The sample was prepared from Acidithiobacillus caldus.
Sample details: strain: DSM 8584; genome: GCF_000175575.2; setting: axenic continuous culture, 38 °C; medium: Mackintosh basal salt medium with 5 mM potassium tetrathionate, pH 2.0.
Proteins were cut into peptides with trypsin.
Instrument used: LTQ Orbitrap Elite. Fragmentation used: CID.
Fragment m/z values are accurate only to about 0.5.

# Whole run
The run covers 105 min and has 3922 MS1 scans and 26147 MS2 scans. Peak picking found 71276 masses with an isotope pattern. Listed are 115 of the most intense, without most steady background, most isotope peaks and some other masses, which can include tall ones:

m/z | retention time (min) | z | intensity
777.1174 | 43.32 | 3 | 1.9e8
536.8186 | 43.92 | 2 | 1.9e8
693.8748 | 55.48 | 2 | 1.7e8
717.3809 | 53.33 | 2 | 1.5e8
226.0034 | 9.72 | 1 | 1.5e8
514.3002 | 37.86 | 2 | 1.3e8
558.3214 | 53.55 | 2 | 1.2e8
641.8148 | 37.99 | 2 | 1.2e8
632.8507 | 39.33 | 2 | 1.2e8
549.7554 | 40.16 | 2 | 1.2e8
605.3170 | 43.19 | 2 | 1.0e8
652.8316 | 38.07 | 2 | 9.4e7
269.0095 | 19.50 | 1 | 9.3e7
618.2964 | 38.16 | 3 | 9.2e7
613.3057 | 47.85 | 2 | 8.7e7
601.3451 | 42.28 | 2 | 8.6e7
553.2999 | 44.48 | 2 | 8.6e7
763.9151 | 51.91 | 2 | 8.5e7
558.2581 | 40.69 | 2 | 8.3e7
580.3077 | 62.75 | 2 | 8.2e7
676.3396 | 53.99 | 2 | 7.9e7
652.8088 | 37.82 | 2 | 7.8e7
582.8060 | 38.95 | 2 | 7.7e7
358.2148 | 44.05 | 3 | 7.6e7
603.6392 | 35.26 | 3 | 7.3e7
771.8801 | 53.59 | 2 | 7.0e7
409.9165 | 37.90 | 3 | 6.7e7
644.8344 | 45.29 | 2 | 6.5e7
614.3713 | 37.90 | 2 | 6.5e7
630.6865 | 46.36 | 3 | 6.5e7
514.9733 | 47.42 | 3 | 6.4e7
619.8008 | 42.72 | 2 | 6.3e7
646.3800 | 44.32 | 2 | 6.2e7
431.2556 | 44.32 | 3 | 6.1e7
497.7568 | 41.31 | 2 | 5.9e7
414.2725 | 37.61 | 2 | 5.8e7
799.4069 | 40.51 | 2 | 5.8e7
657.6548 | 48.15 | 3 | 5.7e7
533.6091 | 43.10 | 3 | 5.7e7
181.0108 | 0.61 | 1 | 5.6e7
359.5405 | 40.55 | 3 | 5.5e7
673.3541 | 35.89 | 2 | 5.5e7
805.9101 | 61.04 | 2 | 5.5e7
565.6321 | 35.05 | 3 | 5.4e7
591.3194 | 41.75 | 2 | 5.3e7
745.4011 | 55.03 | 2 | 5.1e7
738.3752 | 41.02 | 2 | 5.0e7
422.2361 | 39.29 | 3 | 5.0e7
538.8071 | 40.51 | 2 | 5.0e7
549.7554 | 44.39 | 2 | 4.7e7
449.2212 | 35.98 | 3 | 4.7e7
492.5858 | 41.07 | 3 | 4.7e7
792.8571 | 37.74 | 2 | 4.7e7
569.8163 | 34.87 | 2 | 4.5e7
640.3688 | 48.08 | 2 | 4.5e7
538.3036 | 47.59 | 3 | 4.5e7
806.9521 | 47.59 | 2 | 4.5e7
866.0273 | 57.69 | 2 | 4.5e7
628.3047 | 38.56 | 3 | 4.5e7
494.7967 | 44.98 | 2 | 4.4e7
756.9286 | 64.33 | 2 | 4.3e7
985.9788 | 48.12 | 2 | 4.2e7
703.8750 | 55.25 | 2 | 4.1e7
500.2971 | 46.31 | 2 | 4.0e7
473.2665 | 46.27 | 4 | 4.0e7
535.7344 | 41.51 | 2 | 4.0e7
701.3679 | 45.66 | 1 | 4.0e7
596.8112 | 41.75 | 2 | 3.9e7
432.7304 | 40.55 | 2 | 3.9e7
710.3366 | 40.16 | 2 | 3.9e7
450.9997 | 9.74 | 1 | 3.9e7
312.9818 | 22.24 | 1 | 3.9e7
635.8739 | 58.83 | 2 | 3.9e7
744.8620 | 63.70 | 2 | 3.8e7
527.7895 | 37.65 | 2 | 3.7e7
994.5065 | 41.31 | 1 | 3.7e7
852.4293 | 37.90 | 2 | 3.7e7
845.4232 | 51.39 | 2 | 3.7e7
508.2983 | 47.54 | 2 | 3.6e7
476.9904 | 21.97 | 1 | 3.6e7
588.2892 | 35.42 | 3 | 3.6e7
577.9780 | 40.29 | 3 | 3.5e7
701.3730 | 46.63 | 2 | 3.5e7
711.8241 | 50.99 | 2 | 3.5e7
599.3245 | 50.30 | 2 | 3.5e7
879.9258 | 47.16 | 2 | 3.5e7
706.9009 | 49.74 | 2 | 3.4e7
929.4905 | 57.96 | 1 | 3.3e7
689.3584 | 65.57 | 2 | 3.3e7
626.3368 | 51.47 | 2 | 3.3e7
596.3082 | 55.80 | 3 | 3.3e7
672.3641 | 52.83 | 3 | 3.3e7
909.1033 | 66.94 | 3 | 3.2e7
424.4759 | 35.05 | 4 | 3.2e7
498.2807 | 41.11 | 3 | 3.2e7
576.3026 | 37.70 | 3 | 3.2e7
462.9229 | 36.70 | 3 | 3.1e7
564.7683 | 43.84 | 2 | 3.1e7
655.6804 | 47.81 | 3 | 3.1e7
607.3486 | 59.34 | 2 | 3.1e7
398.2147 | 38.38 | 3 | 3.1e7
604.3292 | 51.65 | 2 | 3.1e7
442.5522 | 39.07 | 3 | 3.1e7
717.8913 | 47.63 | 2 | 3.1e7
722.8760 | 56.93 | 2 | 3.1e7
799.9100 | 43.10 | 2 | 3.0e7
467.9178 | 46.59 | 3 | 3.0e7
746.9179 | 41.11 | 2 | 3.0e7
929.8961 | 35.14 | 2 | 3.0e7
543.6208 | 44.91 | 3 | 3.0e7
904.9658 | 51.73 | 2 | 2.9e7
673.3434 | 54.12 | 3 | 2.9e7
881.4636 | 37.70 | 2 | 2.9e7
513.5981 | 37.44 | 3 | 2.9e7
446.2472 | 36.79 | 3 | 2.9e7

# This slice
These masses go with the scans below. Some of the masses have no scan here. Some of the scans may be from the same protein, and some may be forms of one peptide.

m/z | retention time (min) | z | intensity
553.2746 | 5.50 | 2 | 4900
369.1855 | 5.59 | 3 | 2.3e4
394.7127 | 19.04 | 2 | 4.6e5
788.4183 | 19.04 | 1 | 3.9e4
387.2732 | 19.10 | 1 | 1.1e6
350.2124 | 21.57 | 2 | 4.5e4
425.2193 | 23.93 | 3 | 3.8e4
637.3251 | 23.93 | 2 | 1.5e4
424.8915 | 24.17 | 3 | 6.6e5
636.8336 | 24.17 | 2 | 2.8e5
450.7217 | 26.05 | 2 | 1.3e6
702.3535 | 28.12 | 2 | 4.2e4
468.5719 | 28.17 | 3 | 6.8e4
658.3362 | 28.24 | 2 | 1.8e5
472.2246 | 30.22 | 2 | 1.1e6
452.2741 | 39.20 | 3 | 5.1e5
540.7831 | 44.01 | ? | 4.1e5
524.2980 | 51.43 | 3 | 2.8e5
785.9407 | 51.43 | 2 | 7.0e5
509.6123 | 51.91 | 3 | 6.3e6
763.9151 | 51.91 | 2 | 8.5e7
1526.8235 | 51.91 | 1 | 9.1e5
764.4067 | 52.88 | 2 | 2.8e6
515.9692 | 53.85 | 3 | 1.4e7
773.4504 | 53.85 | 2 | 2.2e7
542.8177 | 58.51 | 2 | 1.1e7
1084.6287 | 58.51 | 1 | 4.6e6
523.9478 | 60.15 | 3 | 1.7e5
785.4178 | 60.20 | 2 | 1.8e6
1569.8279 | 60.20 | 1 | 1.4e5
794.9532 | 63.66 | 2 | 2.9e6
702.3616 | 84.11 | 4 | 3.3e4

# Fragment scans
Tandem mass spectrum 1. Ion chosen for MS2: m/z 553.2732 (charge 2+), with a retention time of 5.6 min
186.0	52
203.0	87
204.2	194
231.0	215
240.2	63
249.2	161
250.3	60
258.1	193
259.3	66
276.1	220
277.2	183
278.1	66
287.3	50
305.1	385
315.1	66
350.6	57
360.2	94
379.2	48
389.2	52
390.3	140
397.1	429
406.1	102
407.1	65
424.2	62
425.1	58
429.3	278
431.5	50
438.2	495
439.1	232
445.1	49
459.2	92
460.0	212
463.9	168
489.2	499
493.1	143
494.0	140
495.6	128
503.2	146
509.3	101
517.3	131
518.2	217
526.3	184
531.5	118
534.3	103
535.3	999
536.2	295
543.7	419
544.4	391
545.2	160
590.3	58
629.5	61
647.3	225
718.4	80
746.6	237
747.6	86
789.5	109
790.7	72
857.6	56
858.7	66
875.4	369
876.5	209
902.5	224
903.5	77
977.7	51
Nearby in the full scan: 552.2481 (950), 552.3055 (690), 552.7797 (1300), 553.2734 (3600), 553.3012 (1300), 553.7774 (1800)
Marked peaks: 204.2 (y2 +GK); 390.3 (y4 +GE); 518.2 (y5 +K); 647.3 (y6 +E); 875.4 (y8 +EV); 438.2 (y8++); 231.0 (b2 +TE); 360.2 (b3 +E); 459.2 (b4 +V); 902.5 (b8); 857.6 (y8-H2O); 203.0 (a2); 544.4 (precursor-H2O++); 876.5 (y8 isotope); 903.5 (b8 isotope)
Peptide call: TEEVEKGEGK [0.95]
Protein: Heat-shock protein Hsp20 (BAE27_12030, A0A1E7YSW6)

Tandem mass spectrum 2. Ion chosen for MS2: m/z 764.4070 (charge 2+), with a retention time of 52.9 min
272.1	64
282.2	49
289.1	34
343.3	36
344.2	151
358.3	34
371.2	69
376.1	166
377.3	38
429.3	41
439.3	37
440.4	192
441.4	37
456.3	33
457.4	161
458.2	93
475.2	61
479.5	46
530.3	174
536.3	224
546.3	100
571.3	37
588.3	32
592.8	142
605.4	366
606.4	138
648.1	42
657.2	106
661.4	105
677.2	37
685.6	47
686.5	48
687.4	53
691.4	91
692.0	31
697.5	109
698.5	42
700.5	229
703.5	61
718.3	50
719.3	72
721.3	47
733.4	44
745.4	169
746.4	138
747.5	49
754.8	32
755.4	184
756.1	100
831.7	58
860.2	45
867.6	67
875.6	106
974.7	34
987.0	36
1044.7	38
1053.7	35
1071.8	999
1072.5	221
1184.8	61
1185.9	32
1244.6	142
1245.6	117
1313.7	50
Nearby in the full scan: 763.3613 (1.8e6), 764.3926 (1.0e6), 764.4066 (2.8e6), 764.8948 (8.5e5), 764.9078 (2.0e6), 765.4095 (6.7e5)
Marked peaks: 475.2 (y4); 546.3 (y5 +A); 661.4 (y6 +D); 875.6 (y8 +DV); 974.7 (y9 +V); 1071.8 (y10 +P); 1184.8 (y11 +L); 592.8 (y11++); 1313.7 (y12 +Q(deam)); 344.2 (b3 +TIQ(deam)); 457.4 (b4 +L); 867.6 (b8); 439.3 (b4-H2O); 440.4 (b4-NH3); 536.3 (b5-H2O or y10++); 755.4 (precursor-H2O++); 441.4 (b4-NH3 isotope); 1185.9 (y11 isotope)
Peptide call: TIQ(deam)LPVDVDAAQTR [0.98]
Protein: Heat-shock protein Hsp20 (BAE27_12030, A0A1E7YSW6)

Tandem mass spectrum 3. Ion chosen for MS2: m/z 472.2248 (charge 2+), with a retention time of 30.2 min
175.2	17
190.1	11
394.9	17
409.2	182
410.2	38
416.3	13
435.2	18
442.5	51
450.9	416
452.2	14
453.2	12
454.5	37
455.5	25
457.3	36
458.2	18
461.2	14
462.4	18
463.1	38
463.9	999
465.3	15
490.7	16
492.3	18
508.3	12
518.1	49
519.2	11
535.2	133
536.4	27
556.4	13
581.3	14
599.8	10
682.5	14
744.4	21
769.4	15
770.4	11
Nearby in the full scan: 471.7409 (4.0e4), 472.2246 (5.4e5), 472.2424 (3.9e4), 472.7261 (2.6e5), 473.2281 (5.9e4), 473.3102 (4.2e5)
Marked peaks: 409.2 (y3 +FSR); 744.4 (y6 +YGD); 535.2 (b4); 518.1 (b4-NH3); 410.2 (y3 isotope); 519.2 (b4-NH3 isotope); 536.4 (b4 isotope)
Peptide call: (carb)-RYGDFSR [0.75]
Protein: Heat-shock protein Hsp20 (BAE27_12030, A0A1E7YSW6), if the peptide is right

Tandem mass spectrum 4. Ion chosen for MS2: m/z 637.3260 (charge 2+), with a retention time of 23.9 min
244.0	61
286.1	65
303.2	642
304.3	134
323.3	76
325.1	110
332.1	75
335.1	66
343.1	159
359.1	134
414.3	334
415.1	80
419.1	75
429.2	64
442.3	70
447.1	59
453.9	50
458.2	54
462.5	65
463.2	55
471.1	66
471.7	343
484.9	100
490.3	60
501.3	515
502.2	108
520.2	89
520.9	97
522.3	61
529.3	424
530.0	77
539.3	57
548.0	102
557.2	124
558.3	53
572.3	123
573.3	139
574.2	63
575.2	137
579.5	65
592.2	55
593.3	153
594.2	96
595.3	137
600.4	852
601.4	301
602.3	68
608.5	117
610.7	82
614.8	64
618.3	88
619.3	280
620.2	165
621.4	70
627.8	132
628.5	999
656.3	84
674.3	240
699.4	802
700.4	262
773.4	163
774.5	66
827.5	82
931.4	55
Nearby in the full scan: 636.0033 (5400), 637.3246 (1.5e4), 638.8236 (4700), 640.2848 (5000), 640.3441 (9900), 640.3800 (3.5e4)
Marked peaks: 343.1 (y3 +PAR); 414.3 (y4 +A); 501.3 (y5 +S); 600.4 (y6 +V); 699.4 (y7 +V); 827.5 (y8 +K); 471.7 (y9++ +N(deam)); 529.3 (y10++ +D); 332.1 (b3 +SED); 447.1 (b4 +N(deam)); 575.2 (b5 +K); 674.3 (b6 +V); 773.4 (b7 +V); 931.4 (b9 +SA); 429.2 (b4-H2O); 557.2 (b5-H2O); 656.3 (b6-H2O); 419.1 (a4); 628.5 (precursor-H2O++); 502.2 (y5 isotope); 601.4 (y6 isotope); 700.4 (y7 isotope); 774.5 (b7 isotope)
Peptide call: SEDN(deam)KVVSAPAR [0.98]
Protein: Heat-shock protein Hsp20 (BAE27_12030, A0A1E7YSW6)

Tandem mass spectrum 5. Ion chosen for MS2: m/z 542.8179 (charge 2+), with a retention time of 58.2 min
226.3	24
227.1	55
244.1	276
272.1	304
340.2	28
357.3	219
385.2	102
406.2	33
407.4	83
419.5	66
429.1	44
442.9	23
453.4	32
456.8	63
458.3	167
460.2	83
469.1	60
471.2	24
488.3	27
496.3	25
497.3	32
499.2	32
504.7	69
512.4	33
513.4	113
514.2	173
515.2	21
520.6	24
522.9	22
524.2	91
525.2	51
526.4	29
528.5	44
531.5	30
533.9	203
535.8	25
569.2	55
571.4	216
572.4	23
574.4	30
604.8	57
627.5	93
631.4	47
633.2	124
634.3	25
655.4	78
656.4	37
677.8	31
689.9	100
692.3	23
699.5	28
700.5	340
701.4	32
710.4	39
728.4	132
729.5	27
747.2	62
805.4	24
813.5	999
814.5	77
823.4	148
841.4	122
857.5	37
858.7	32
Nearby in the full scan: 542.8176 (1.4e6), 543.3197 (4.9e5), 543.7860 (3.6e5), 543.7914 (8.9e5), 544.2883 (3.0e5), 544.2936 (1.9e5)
Marked peaks: 357.3 (y3 +LPK); 458.3 (y4 +T); 571.4 (y5 +L); 700.5 (y6 +E); 813.5 (y7 +L); 407.4 (y7++); 272.1 (b3 +DGV); 385.2 (b4 +L); 514.2 (b5 +E); 627.5 (b6 +L); 728.4 (b7 +T); 841.4 (b8 +L); 227.1 (y2-NH3); 340.2 (y3-NH3); 496.3 (b5-H2O); 710.4 (b7-H2O); 823.4 (b8-H2O); 244.1 (y2 or a3); 533.9 (precursor-H2O++); 515.2 (b5 isotope); 572.4 (y5 isotope); 701.4 (y6 isotope); 729.5 (b7 isotope); 814.5 (y7 isotope)
Peptide call: DGVLELTLPK [0.99]
Protein: Heat-shock protein Hsp20 (BAE27_12030, A0A1E7YSW6)

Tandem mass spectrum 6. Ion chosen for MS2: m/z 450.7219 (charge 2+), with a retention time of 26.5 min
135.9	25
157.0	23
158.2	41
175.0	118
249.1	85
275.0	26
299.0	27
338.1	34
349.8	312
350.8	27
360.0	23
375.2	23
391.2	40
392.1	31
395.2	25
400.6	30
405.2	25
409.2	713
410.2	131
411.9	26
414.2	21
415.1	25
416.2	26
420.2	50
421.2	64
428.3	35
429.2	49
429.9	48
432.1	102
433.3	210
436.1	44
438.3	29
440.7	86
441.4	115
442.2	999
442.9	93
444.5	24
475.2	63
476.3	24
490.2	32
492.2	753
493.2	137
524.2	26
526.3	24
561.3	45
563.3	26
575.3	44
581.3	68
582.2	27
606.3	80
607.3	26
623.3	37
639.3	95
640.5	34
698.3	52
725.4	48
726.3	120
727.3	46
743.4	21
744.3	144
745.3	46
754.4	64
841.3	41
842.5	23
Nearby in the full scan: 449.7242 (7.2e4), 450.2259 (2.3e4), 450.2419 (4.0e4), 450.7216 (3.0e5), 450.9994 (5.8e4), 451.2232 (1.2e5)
Marked peaks: 175.0 (y1 +R); 409.2 (y3 +FS); 524.2 (y4 +D); 581.3 (y5 +G); 744.3 (y6 +Y); 492.2 (b4); 639.3 (b5 +F); 726.3 (b6 +S); 391.2 (y3-H2O); 563.3 (y5-H2O); 475.2 (b4-NH3); 698.3 (a6); 442.2 (precursor-H2O++); 410.2 (y3 isotope); 476.3 (b4-NH3 isotope); 493.2 (b4 isotope); 582.2 (y5 isotope); 745.3 (y6 isotope)
Peptide call: RYGDFSR [0.99]
Protein: Heat-shock protein Hsp20 (BAE27_12030, A0A1E7YSW6)

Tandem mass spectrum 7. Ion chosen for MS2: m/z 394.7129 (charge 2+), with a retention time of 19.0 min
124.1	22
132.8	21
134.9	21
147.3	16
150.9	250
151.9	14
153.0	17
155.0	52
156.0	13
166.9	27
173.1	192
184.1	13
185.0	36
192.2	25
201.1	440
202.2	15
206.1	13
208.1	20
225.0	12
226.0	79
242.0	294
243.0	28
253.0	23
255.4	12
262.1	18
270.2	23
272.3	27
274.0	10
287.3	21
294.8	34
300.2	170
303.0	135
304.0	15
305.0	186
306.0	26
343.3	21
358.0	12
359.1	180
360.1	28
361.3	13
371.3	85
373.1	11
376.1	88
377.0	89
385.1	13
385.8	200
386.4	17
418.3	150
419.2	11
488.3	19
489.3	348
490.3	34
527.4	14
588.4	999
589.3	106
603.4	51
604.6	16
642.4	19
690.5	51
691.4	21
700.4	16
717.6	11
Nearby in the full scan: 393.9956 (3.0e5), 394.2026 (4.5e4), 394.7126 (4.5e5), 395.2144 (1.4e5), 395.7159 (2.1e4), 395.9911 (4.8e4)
Marked peaks: 418.3 (y4); 489.3 (y5 +A); 588.4 (y6 +V); 294.8 (y6++); 201.1 (b2 +AE); 300.2 (b3 +V); 371.3 (b4 +A); 173.1 (a2); 272.3 (a3); 385.8 (precursor-H2O++); 419.2 (y4 isotope); 490.3 (y5 isotope); 589.3 (y6 isotope)
Peptide call: AEVAGVDK [0.99]
Protein: Heat-shock protein Hsp20 (BAE27_12030, A0A1E7YSW6)

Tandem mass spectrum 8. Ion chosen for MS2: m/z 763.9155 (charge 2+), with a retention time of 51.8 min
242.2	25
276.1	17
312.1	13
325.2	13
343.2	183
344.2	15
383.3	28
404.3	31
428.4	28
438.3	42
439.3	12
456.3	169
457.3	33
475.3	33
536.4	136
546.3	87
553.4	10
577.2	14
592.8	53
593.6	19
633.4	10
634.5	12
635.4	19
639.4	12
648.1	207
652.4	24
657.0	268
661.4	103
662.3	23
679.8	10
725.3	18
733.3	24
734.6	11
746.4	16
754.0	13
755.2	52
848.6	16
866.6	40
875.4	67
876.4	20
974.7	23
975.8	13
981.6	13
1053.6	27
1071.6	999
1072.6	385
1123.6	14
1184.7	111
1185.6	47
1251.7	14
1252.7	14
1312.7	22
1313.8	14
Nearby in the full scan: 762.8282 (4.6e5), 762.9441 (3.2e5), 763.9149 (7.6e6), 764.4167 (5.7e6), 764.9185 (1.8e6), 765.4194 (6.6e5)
Compared with scan 2, this peptide measures about 0.98 Da lighter. Recurring here: scan 2's y4, y5, y6, y8, y9, y10, y11 and y11++.
Marked peaks: 404.3 (y3 +QTR); 475.3 (y4 +A); 546.3 (y5 +A); 661.4 (y6 +D); 875.4 (y8 +DV); 974.7 (y9 +V); 1071.6 (y10 +P); 1184.7 (y11 +L); 592.8 (y11++); 1312.7 (y12 +Q); 657.0 (y12++); 343.2 (b3 +TIQ); 456.3 (b4 +L); 652.4 (b6 +PV); 866.6 (b8 +DV); 981.6 (b9 +D); 1123.6 (b11 +AA); 1251.7 (b12 +Q); 1053.6 (y10-H2O); 648.1 (y12-H2O++); 438.3 (b4-H2O); 428.4 (a4); 536.4 (b5-NH3 or y10++); 662.3 (y6 isotope); 876.4 (y8 isotope); 975.8 (y9 isotope); 1072.6 (y10 isotope); 1185.6 (y11 isotope); 1252.7 (b12 isotope); 1313.8 (y12 isotope)
Peptide call: TIQLPVDVDAAQTR [0.99]
Protein: Heat-shock protein Hsp20 (BAE27_12030, A0A1E7YSW6)

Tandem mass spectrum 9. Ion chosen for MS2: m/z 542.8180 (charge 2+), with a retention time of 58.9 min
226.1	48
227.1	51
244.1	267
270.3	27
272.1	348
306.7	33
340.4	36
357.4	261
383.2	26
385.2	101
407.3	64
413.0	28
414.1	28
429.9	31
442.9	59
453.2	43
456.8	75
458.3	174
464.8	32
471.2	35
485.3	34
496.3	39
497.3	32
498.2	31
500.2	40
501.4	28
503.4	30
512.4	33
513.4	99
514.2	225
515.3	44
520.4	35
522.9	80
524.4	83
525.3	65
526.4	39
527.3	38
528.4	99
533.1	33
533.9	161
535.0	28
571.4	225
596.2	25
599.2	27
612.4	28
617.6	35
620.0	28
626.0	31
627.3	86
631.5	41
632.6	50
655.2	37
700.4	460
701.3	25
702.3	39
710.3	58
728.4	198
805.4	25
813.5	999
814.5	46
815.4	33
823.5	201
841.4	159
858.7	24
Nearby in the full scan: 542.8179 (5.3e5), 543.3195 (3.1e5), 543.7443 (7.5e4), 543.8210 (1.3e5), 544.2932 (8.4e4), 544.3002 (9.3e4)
Same precursor as scan 5. Recurring here: scan 5's b5, b6, b7, b8, y4, y5, y6 and y7.
Marked peaks: 458.3 (y4); 571.4 (y5 +L); 700.4 (y6 +E); 813.5 (y7 +L); 272.1 (b3 +DGV); 385.2 (b4 +L); 514.2 (b5 +E); 627.3 (b6 +L); 728.4 (b7 +T); 841.4 (b8 +L); 227.1 (y2-NH3); 496.3 (b5-H2O); 710.3 (b7-H2O); 823.5 (b8-H2O); 244.1 (y2 or a3); 533.9 (precursor-H2O++); 515.3 (b5 isotope); 701.3 (y6 isotope); 814.5 (y7 isotope)
Peptide call: DGVLELTLPK [0.99]
Protein: Heat-shock protein Hsp20 (BAE27_12030, A0A1E7YSW6)

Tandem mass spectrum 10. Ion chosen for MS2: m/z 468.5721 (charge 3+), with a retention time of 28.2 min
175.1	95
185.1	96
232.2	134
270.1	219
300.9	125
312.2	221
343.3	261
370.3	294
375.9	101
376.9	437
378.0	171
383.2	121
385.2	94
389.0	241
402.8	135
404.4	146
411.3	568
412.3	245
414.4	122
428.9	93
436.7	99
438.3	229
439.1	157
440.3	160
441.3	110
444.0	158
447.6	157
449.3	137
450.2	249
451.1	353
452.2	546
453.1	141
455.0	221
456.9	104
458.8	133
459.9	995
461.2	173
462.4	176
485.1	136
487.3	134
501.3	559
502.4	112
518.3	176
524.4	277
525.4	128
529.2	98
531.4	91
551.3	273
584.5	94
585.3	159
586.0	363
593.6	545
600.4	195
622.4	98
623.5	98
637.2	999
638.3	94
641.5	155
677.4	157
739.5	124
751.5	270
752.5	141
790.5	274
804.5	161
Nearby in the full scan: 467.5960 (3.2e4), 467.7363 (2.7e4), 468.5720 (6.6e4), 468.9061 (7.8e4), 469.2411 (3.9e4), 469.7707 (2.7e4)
Against scan 4, the neutral mass is about 130.06 Da heavier. Shared peaks include scan 4's y3, y5 and y6. Moved by the same mass: that scan's b6 to 804.5 (b7 here).
Marked peaks: 175.1 (y1 +R); 343.3 (y3 +PA); 501.3 (y5 +SA); 600.4 (y6 +V); 300.9 (y6++); 593.6 (y11++); 637.2 (y12++ +S); 804.5 (b7); 402.8 (b7++); 452.2 (b8++ +V); 531.4 (b10++ +SA); 414.4 (y4 or y8++); 502.4 (y5 isotope)
Peptide call: MSEDNKVVSAPAR [0.99]
Protein: Heat-shock protein Hsp20 (BAE27_12030, A0A1E7YSW6)

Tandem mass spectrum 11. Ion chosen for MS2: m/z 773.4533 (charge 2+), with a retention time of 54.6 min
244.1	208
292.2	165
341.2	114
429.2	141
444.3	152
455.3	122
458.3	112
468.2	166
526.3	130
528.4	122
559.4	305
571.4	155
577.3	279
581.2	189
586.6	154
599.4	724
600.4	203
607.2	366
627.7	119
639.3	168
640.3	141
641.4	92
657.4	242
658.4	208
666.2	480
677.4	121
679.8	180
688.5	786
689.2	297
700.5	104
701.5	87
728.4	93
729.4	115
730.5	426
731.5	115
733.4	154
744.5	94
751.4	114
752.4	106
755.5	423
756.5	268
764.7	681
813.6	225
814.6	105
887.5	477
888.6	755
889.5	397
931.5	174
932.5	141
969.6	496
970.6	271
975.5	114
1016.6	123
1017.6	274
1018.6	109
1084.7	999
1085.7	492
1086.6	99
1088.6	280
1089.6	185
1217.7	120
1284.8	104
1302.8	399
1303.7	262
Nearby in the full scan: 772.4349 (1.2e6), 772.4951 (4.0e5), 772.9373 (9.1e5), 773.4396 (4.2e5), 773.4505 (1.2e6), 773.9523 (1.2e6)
Against scan 9, the neutral mass is about 461.27 Da heavier. Shared peaks include scan 9's y4, y5, y6 and y7. Shifted by that mass: that scan's b3 to 733.4 (b7 here), b5 to 975.5 (b9 here), b6 to 1088.6 (b10 here), b8 to 1302.8 (b12 here).
Marked peaks: 244.1 (y2 +PK); 458.3 (y4 +TL); 571.4 (y5 +L); 700.5 (y6 +E); 813.6 (y7 +L); 969.6 (y9 +GV); 1084.7 (y10 +D); 607.2 (y11++ +K); 688.5 (y12++ +Y); 577.3 (b5); 733.4 (b7 +GV); 975.5 (b9 +LE); 1088.6 (b10 +L); 1302.8 (b12 +TL); 444.3 (b4-H2O); 559.4 (b5-H2O); 1284.8 (b12-H2O); 764.7 (precursor-H2O++); 814.6 (y7 isotope); 970.6 (y9 isotope); 1085.7 (y10 isotope); 1089.6 (b10 isotope); 1303.7 (b12 isotope)
Peptide call: AVYKDGVLELTLPK [0.99]
Protein: Heat-shock protein Hsp20 (BAE27_12030, A0A1E7YSW6)

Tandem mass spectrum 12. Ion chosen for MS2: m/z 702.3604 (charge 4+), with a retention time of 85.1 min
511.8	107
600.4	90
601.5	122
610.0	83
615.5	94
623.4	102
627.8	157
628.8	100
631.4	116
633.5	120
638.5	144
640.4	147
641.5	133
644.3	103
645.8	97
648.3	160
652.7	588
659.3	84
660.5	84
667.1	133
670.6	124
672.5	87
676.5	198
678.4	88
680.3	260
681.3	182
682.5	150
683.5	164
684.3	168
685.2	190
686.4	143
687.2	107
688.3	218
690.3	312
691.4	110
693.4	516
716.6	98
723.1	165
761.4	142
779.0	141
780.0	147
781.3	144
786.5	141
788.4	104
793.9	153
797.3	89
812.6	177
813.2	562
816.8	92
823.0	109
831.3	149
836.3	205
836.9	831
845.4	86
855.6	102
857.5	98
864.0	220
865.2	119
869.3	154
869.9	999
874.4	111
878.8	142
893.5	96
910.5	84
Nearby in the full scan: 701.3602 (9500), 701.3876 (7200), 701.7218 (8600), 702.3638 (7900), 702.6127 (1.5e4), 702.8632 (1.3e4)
Marked peaks: 779.0 (y14++); 813.2 (y22+++); 869.9 (y24+++ +VA)
Peptide call: AEVAGVDKDHLDIQVHGNQVYISGNK [0.90]
Protein: Heat-shock protein Hsp20 (BAE27_12030, A0A1E7YSW6)

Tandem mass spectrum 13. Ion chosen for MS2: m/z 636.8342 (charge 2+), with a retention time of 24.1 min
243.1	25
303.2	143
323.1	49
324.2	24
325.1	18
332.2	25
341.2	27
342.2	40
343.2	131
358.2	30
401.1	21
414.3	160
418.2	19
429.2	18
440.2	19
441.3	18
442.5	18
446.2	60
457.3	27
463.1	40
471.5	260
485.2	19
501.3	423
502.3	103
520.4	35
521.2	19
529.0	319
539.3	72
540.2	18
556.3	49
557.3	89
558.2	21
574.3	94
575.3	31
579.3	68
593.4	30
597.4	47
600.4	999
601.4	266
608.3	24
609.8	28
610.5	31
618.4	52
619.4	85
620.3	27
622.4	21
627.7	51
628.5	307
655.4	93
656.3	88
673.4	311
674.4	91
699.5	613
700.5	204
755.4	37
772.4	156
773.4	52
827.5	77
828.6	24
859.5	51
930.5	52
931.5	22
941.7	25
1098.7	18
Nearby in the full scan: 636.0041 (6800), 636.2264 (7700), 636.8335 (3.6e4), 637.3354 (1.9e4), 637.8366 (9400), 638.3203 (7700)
Against scan 4, the neutral mass is about 0.98 Da lighter. Recurring here: that scan's y3, y4, y5, y6, y7, y8, y9++ and y10++.
Marked peaks: 343.2 (y3 +PAR); 414.3 (y4 +A); 501.3 (y5 +S); 600.4 (y6 +V); 699.5 (y7 +V); 827.5 (y8 +K); 941.7 (y9 +N); 471.5 (y9++); 529.0 (y10++ +D); 593.4 (y11++ +E); 332.2 (b3 +SED); 446.2 (b4 +N); 574.3 (b5 +K); 673.4 (b6 +V); 772.4 (b7 +V); 859.5 (b8 +S); 930.5 (b9 +A); 429.2 (b4-NH3); 556.3 (b5-H2O); 557.3 (b5-NH3); 655.4 (b6-H2O); 755.4 (b7-NH3); 502.3 (y5 isotope); 558.2 (b5-NH3 isotope); 575.3 (b5 isotope); 601.4 (y6 isotope); 674.4 (b6 isotope); 700.5 (y7 isotope); 773.4 (b7 isotope); 828.6 (y8 isotope); 931.5 (b9 isotope)
Peptide call: SEDNKVVSAPAR [0.99]
Protein: Heat-shock protein Hsp20 (BAE27_12030, A0A1E7YSW6)

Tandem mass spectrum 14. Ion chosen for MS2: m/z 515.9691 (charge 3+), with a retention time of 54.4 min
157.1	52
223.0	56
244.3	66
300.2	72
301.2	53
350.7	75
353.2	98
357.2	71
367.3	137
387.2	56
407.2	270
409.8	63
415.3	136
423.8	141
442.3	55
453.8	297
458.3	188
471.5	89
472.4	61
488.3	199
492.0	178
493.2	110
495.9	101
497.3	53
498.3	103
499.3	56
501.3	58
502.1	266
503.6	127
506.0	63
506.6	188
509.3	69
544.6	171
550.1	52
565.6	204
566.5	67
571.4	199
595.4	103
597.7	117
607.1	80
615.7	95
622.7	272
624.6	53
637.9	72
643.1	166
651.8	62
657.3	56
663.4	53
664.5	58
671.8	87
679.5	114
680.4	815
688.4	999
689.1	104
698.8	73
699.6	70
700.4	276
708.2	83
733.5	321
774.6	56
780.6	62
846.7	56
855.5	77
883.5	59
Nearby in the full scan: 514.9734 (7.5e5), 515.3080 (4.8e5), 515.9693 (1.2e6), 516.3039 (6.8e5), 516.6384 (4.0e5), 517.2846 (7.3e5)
Same neutral mass as scan 11, at another charge and at about the same time. Recurring here: that scan's b7, y2, y4, y5, y6, y11++ and y12++.
Marked peaks: 244.3 (y2 +PK); 357.2 (y3 +L); 458.3 (y4 +T); 571.4 (y5 +L); 700.4 (y6 +E); 407.2 (y7++ +L); 607.1 (y11++); 688.4 (y12++ +Y); 733.5 (b7); 367.3 (b7++); 423.8 (b8++ +L); 488.3 (b9++ +E); 595.4 (b11++ +LT); 651.8 (b12++ +L); 643.1 (b12-H2O++)
Peptide call: AVYKDGVLELTLPK [0.99]
Protein: Heat-shock protein Hsp20 (BAE27_12030, A0A1E7YSW6)

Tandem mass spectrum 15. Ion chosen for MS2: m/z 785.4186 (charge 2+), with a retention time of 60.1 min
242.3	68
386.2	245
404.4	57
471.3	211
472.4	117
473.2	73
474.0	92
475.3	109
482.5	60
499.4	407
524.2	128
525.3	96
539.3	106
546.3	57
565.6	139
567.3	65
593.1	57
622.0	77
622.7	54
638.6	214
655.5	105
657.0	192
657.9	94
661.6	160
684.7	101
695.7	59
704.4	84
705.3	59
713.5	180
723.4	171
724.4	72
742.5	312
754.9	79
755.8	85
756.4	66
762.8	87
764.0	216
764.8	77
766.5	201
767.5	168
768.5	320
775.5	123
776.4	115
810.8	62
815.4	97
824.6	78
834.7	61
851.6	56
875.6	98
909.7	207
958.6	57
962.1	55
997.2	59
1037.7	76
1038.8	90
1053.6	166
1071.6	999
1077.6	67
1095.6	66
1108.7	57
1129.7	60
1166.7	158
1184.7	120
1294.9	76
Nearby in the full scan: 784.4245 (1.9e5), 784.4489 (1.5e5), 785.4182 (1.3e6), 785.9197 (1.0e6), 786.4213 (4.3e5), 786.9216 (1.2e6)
Compared with scan 8, this peptide measures about 43.01 Da heavier. Recurring here: scan 8's y4, y5, y6, y8, y10, y11, y11++ and y12++. Shifted by that mass: scan 8's b3 to 386.2, b4 to 499.4, b11 to 1166.7.
Marked peaks: 404.4 (y3 +QTR); 475.3 (y4 +A); 546.3 (y5 +A); 661.6 (y6 +D); 875.6 (y8 +DV); 1071.6 (y10 +PV); 1184.7 (y11 +L); 593.1 (y11++); 657.0 (y12++ +Q); 713.5 (y13++ +I); 386.2 (b3 +(carb)-TIQ); 499.4 (b4 +L); 1095.6 (b10); 1166.7 (b11 +A); 1053.6 (y10-H2O); 482.5 (b4-NH3); 1077.6 (b10-H2O); 471.3 (a4)
Peptide call: (carb)-TIQLPVDVDAAQTR [0.90]
Protein: Heat-shock protein Hsp20 (BAE27_12030, A0A1E7YSW6)

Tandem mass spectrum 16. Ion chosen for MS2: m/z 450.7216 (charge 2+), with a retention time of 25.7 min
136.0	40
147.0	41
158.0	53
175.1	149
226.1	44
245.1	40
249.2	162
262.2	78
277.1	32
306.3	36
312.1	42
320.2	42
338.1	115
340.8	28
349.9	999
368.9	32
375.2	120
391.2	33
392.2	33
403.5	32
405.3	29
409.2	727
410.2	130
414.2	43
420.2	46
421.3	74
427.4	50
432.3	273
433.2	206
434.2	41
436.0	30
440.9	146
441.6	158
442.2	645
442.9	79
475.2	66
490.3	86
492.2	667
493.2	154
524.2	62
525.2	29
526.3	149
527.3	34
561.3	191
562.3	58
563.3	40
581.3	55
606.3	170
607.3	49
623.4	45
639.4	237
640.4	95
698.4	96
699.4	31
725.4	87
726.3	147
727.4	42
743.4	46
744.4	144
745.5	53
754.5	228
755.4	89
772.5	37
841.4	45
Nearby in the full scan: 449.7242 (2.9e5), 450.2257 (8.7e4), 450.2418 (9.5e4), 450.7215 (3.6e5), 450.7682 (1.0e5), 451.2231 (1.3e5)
Same precursor as scan 6. The peaks in common include scan 6's b4, b5, b6, y1, y3, y4, y5 and y6.
Marked peaks: 175.1 (y1 +R); 262.2 (y2 +S); 409.2 (y3 +F); 524.2 (y4 +D); 581.3 (y5 +G); 744.4 (y6 +Y); 320.2 (b2 +RY); 492.2 (b4 +GD); 639.4 (b5 +F); 726.3 (b6 +S); 391.2 (y3-H2O); 392.2 (y3-NH3); 475.2 (b4-NH3); 441.6 (precursor-H2O++); 136.0 (immonium Y); 410.2 (y3 isotope); 493.2 (b4 isotope); 525.2 (y4 isotope); 640.4 (b5 isotope); 745.5 (y6 isotope)
Peptide call: RYGDFSR [0.99]
Protein: Heat-shock protein Hsp20 (BAE27_12030, A0A1E7YSW6)

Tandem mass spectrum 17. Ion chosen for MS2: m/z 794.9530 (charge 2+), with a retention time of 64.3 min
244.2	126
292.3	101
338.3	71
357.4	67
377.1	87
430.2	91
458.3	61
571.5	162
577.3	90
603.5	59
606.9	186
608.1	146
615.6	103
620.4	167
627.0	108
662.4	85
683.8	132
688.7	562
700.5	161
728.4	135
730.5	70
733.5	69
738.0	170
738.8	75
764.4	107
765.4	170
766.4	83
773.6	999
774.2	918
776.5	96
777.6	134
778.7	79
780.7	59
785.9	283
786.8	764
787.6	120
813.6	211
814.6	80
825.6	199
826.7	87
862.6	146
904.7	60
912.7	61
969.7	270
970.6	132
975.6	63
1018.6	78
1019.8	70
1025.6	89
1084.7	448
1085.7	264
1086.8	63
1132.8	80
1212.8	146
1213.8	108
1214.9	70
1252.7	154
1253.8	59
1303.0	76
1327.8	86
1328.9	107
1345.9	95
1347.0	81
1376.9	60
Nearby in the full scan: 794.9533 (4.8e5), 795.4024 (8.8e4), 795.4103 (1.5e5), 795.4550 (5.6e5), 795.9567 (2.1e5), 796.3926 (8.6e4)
Against scan 11, the neutral mass is about 43.00 Da heavier. The peaks in common include that scan's y4, y5, y6, y7, y9, y10, y11++ and y12++. Moved by the same mass: scan 11's b5 to 620.4, b7 to 776.5, b9 to 1018.6, b12 to 1345.9.
Marked peaks: 244.2 (y2 +PK); 357.4 (y3 +L); 458.3 (y4 +T); 571.5 (y5 +L); 700.5 (y6 +E); 813.6 (y7 +L); 912.7 (y8 +V); 969.7 (y9 +G); 1084.7 (y10 +D); 1212.8 (y11 +K); 606.9 (y11++); 688.7 (y12++ +Y); 738.0 (y13++ +V); 377.1 (b3 +(carb)-AVY); 620.4 (b5 +KD); 776.5 (b7 +GV); 1018.6 (b9 +LE); 1345.9 (b12 +LTL); 603.5 (b5-NH3); 1327.8 (b12-H2O); 785.9 (precursor-H2O++); 814.6 (y7 isotope); 970.6 (y9 isotope); 1085.7 (y10 isotope); 1213.8 (y11 isotope); 1347.0 (b12 isotope)
Peptide call: (carb)-AVYKDGVLELTLPK [0.85]
Protein: Heat-shock protein Hsp20 (BAE27_12030, A0A1E7YSW6)

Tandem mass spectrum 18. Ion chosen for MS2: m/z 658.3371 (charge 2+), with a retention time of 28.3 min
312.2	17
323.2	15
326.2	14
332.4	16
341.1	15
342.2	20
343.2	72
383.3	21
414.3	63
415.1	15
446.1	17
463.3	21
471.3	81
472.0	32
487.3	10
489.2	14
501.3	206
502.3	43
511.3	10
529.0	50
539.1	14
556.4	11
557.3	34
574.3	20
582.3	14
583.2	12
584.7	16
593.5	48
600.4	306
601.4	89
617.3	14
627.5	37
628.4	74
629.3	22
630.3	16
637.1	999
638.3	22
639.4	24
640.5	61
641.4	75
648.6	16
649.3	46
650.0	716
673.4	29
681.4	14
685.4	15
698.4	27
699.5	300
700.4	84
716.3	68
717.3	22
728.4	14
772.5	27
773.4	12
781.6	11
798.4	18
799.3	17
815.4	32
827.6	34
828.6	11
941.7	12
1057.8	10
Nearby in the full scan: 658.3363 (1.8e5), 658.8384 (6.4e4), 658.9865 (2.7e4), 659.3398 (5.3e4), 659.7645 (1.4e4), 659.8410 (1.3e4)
Against scan 13, this peptide measures about 43.01 Da heavier. Shared peaks include that scan's y3, y4, y5, y6, y7, y8, y10++ and y11++. Shifted by that mass: scan 13's b6 to 716.3, b7 to 815.4.
Marked peaks: 343.2 (y3 +PAR); 414.3 (y4 +A); 501.3 (y5 +S); 600.4 (y6 +V); 699.5 (y7 +V); 827.6 (y8 +K); 529.0 (y10++ +DN); 593.5 (y11++ +E); 716.3 (b6); 815.4 (b7 +V); 698.4 (b6-H2O); 471.3 (y9++ or b4-H2O); 415.1 (y4 isotope); 502.3 (y5 isotope); 601.4 (y6 isotope); 700.4 (y7 isotope); 717.3 (b6 isotope); 828.6 (y8 isotope)
Peptide call: (carb)-SEDNKVVSAPAR [0.90]
Protein: Heat-shock protein Hsp20 (BAE27_12030, A0A1E7YSW6)

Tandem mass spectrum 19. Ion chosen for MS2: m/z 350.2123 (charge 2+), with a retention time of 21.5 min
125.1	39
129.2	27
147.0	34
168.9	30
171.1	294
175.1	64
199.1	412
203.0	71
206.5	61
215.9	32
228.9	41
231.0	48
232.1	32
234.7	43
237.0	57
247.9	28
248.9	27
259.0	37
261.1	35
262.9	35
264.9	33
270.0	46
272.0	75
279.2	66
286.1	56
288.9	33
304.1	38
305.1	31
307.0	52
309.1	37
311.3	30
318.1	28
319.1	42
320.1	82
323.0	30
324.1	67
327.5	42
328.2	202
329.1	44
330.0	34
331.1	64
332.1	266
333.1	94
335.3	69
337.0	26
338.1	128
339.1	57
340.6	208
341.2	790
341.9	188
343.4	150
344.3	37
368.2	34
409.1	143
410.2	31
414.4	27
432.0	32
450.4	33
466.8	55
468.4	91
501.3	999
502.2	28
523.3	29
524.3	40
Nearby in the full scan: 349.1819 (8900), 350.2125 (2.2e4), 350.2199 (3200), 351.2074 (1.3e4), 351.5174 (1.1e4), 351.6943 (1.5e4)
Marked peaks: no ion series assigned
Peptide call: none found

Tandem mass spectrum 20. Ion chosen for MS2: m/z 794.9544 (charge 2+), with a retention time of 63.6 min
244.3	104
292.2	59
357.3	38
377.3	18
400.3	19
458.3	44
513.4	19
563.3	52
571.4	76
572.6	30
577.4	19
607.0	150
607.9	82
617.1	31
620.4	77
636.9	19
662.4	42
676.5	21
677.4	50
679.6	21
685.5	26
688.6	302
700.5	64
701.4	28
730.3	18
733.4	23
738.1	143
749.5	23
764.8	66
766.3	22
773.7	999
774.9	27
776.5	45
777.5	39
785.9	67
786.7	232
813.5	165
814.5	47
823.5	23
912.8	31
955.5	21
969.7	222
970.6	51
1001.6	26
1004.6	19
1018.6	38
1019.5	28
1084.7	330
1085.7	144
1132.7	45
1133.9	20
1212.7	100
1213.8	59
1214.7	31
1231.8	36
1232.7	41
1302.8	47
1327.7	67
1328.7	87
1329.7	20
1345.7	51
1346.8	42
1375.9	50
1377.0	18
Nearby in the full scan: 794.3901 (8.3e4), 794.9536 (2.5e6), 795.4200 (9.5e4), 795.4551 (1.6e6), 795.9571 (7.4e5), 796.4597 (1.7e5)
Same precursor as scan 17. Shared peaks include scan 17's y7, y8, y9, y10, y11, y11++, y12++ and y13++.
Marked peaks: 244.3 (y2 +PK); 357.3 (y3 +L); 458.3 (y4 +T); 571.4 (y5 +L); 700.5 (y6 +E); 813.5 (y7 +L); 912.8 (y8 +V); 969.7 (y9 +G); 1084.7 (y10 +D); 1212.7 (y11 +K); 607.0 (y11++); 1375.9 (y12 +Y); 688.6 (y12++); 738.1 (y13++ +V); 377.3 (b3 +(carb)-AVY); 620.4 (b5 +KD); 677.4 (b6 +G); 776.5 (b7 +V); 1018.6 (b9 +LE); 1232.7 (b11 +LT); 1345.7 (b12 +L); 1001.6 (b9-NH3); 1327.7 (b12-H2O); 1328.7 (b12-NH3); 786.7 (precursor-NH3++); 572.6 (y5 isotope); 701.4 (y6 isotope); 814.5 (y7 isotope); 970.6 (y9 isotope); 1019.5 (b9 isotope); 1085.7 (y10 isotope); 1213.8 (y11 isotope); 1329.7 (b12-NH3 isotope); 1346.8 (b12 isotope); 1377.0 (y12 isotope)
Peptide call: (carb)-AVYKDGVLELTLPK [0.85]
Protein: Heat-shock protein Hsp20 (BAE27_12030, A0A1E7YSW6)

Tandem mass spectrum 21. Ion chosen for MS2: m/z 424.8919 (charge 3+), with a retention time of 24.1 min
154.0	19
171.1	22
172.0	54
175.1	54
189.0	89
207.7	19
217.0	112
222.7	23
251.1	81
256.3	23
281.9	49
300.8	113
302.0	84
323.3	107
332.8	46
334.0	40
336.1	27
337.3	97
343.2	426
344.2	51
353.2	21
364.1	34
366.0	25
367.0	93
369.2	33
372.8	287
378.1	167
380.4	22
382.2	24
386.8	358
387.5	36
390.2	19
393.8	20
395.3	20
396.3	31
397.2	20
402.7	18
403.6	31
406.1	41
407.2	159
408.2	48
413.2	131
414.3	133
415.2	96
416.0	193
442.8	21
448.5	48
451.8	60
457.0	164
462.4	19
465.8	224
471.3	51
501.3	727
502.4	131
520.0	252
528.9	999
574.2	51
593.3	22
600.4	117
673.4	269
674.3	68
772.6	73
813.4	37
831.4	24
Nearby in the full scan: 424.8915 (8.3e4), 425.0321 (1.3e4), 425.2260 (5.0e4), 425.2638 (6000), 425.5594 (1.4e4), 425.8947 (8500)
Same neutral mass as scan 13, at another charge and at about the same time. Shared peaks include that scan's b6, y3, y4, y5, y6, y9++, y10++ and y11++.
Marked peaks: 175.1 (y1 +R); 343.2 (y3 +PA); 414.3 (y4 +A); 501.3 (y5 +S); 251.1 (y5++); 600.4 (y6 +V); 300.8 (y6++); 471.3 (y9++ +NKV); 528.9 (y10++ +D); 593.3 (y11++ +E); 217.0 (b2 +SE); 574.2 (b5 +DNK); 673.4 (b6 +V); 337.3 (b6++); 386.8 (b7++ +V); 465.8 (b9++ +SA); 520.0 (y10-H2O++); 457.0 (b9-H2O++); 189.0 (a2); 502.4 (y5 isotope); 674.3 (b6 isotope)
Peptide call: SEDNKVVSAPAR [0.99]
Protein: Heat-shock protein Hsp20 (BAE27_12030, A0A1E7YSW6)

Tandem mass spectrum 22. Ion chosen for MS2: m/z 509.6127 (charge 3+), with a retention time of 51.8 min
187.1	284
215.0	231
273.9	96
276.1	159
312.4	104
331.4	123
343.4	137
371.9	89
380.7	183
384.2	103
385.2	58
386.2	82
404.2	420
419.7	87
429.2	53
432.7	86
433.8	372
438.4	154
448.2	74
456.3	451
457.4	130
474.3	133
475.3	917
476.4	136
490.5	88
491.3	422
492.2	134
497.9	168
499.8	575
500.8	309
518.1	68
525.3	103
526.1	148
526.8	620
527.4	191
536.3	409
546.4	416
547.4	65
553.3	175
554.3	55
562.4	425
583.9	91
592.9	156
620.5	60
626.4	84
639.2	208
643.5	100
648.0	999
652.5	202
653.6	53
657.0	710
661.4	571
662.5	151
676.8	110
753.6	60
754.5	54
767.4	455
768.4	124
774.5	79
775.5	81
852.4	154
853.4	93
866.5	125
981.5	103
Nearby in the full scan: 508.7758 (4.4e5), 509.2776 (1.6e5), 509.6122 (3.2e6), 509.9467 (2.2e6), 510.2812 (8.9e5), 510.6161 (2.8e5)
The same neutral mass as scan 8, at another charge and at about the same time. Shared peaks include that scan's b8, b9, y3, y4, y5, y6, y11++ and y12++.
Marked peaks: 276.1 (y2 +TR); 404.2 (y3 +Q); 475.3 (y4 +A); 546.4 (y5 +A); 273.9 (y5++); 661.4 (y6 +D); 331.4 (y6++); 380.7 (y7++ +V); 438.4 (y8++ +D); 536.3 (y10++ +PV); 592.9 (y11++ +L); 657.0 (y12++ +Q); 215.0 (b2 +TI); 456.3 (b4 +QL); 652.5 (b6 +PV); 767.4 (b7 +D); 384.2 (b7++); 866.5 (b8 +V); 433.8 (b8++); 981.5 (b9 +D); 491.3 (b9++); 526.8 (b10++ +A); 562.4 (b11++ +A); 626.4 (b12++ +Q); 676.8 (b13++ +T); 386.2 (y3-H2O); 429.2 (y8-H2O++); 187.1 (a2); 553.3 (b5 or b11-H2O++); 457.4 (b4 isotope); 476.4 (y4 isotope); 547.4 (y5 isotope); 653.6 (b6 isotope); 662.5 (y6 isotope); 768.4 (b7 isotope)
Peptide call: TIQLPVDVDAAQTR [0.99]
Protein: Heat-shock protein Hsp20 (BAE27_12030, A0A1E7YSW6)

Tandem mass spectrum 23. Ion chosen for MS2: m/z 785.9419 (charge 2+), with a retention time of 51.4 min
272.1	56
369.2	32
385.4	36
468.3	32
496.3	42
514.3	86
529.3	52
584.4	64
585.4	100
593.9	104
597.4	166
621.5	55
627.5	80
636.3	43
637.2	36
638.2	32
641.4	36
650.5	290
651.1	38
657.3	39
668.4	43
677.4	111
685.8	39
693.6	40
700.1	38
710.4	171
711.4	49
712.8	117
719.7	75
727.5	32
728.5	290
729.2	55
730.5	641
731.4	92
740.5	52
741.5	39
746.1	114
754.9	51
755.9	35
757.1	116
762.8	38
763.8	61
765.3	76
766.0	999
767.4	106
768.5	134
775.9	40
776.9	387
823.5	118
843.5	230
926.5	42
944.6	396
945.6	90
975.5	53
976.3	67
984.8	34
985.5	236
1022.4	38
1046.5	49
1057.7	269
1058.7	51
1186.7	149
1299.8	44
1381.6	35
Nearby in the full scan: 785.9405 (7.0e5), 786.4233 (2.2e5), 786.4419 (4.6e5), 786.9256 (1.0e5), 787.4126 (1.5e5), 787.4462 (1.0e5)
Against scan 9, this peptide measures about 486.25 Da heavier. The peaks in common include scan 9's b3, b4, b5, b6 and b7. Moved by the same mass: that scan's y4 to 944.6 (y9 here), y5 to 1057.7 (y10 here), y6 to 1186.7 (y11 here), y7 to 1299.8 (y12 here).
Marked peaks: 730.5 (y7); 843.5 (y8 +L); 944.6 (y9 +T); 1057.7 (y10 +L); 529.3 (y10++); 1186.7 (y11 +E); 593.9 (y11++); 1299.8 (y12 +L); 650.5 (y12++); 700.1 (y13++ +V); 272.1 (b3 +DGV); 385.4 (b4 +L); 514.3 (b5 +E); 627.5 (b6 +L); 728.5 (b7 +T); 677.4 (b13++); 926.5 (y9-H2O); 496.3 (b5-H2O); 710.4 (b7-H2O); 823.5 (b8-H2O); 776.9 (precursor-H2O++); 731.4 (y7 isotope); 945.6 (y9 isotope); 1058.7 (y10 isotope)
Peptide call: DGVLELTLPKAESAK [0.99]
Protein: Heat-shock protein Hsp20 (BAE27_12030, A0A1E7YSW6)

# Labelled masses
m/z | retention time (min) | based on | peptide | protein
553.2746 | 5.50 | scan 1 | TEEVEKGEGK | Heat-shock protein Hsp20 (A0A1E7YSW6)
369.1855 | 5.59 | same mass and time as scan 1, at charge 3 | TEEVEKGEGK | Heat-shock protein Hsp20 (A0A1E7YSW6)
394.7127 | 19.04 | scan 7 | AEVAGVDK | Heat-shock protein Hsp20 (A0A1E7YSW6)
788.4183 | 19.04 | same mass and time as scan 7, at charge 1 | AEVAGVDK | Heat-shock protein Hsp20 (A0A1E7YSW6)
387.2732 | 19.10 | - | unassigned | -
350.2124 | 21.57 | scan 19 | unassigned | -
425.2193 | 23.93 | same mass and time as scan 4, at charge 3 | SEDN(deam)KVVSAPAR | Heat-shock protein Hsp20 (A0A1E7YSW6)
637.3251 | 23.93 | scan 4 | SEDN(deam)KVVSAPAR | Heat-shock protein Hsp20 (A0A1E7YSW6)
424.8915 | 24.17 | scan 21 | SEDNKVVSAPAR | Heat-shock protein Hsp20 (A0A1E7YSW6)
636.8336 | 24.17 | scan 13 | SEDNKVVSAPAR | Heat-shock protein Hsp20 (A0A1E7YSW6)
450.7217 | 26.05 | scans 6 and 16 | RYGDFSR | Heat-shock protein Hsp20 (A0A1E7YSW6)
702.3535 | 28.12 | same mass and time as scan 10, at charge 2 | MSEDNKVVSAPAR | Heat-shock protein Hsp20 (A0A1E7YSW6)
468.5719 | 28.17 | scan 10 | MSEDNKVVSAPAR | Heat-shock protein Hsp20 (A0A1E7YSW6)
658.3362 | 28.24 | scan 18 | (carb)-SEDNKVVSAPAR | Heat-shock protein Hsp20 (A0A1E7YSW6)
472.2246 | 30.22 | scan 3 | (carb)-RYGDFSR (uncertain) | Heat-shock protein Hsp20 (A0A1E7YSW6), if the peptide is right
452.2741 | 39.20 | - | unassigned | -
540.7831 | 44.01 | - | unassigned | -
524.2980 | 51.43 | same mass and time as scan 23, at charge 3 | DGVLELTLPKAESAK | Heat-shock protein Hsp20 (A0A1E7YSW6)
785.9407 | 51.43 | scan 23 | DGVLELTLPKAESAK | Heat-shock protein Hsp20 (A0A1E7YSW6)
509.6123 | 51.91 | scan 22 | TIQLPVDVDAAQTR | Heat-shock protein Hsp20 (A0A1E7YSW6)
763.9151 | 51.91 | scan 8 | TIQLPVDVDAAQTR | Heat-shock protein Hsp20 (A0A1E7YSW6)
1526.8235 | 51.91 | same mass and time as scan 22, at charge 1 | TIQLPVDVDAAQTR | Heat-shock protein Hsp20 (A0A1E7YSW6)
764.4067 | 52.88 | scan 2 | TIQ(deam)LPVDVDAAQTR | Heat-shock protein Hsp20 (A0A1E7YSW6)
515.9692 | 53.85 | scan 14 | AVYKDGVLELTLPK | Heat-shock protein Hsp20 (A0A1E7YSW6)
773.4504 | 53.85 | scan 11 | AVYKDGVLELTLPK | Heat-shock protein Hsp20 (A0A1E7YSW6)
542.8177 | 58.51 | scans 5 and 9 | DGVLELTLPK | Heat-shock protein Hsp20 (A0A1E7YSW6)
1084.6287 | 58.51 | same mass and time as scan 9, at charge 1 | DGVLELTLPK | Heat-shock protein Hsp20 (A0A1E7YSW6)
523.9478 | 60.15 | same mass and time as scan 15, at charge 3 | (carb)-TIQLPVDVDAAQTR | Heat-shock protein Hsp20 (A0A1E7YSW6)
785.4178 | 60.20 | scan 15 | (carb)-TIQLPVDVDAAQTR | Heat-shock protein Hsp20 (A0A1E7YSW6)
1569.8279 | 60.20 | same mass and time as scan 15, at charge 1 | (carb)-TIQLPVDVDAAQTR | Heat-shock protein Hsp20 (A0A1E7YSW6)
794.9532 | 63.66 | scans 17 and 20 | (carb)-AVYKDGVLELTLPK | Heat-shock protein Hsp20 (A0A1E7YSW6)
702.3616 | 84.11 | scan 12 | AEVAGVDKDHLDIQVHGNQVYISGNK | Heat-shock protein Hsp20 (A0A1E7YSW6)

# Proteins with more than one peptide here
- Scans 1, 2, 4, 5, 6, 7, 8, 9, 10, 11, 12, 13, 14, 15, 16, 17, 18, 20, 21, 22 and 23: 10 peptides of Heat-shock protein Hsp20 (BAE27_12030, A0A1E7YSW6). These scans cover residues 1-13, 60-95 and 102-141 of its 148 residues. Scan 3 may belong here too.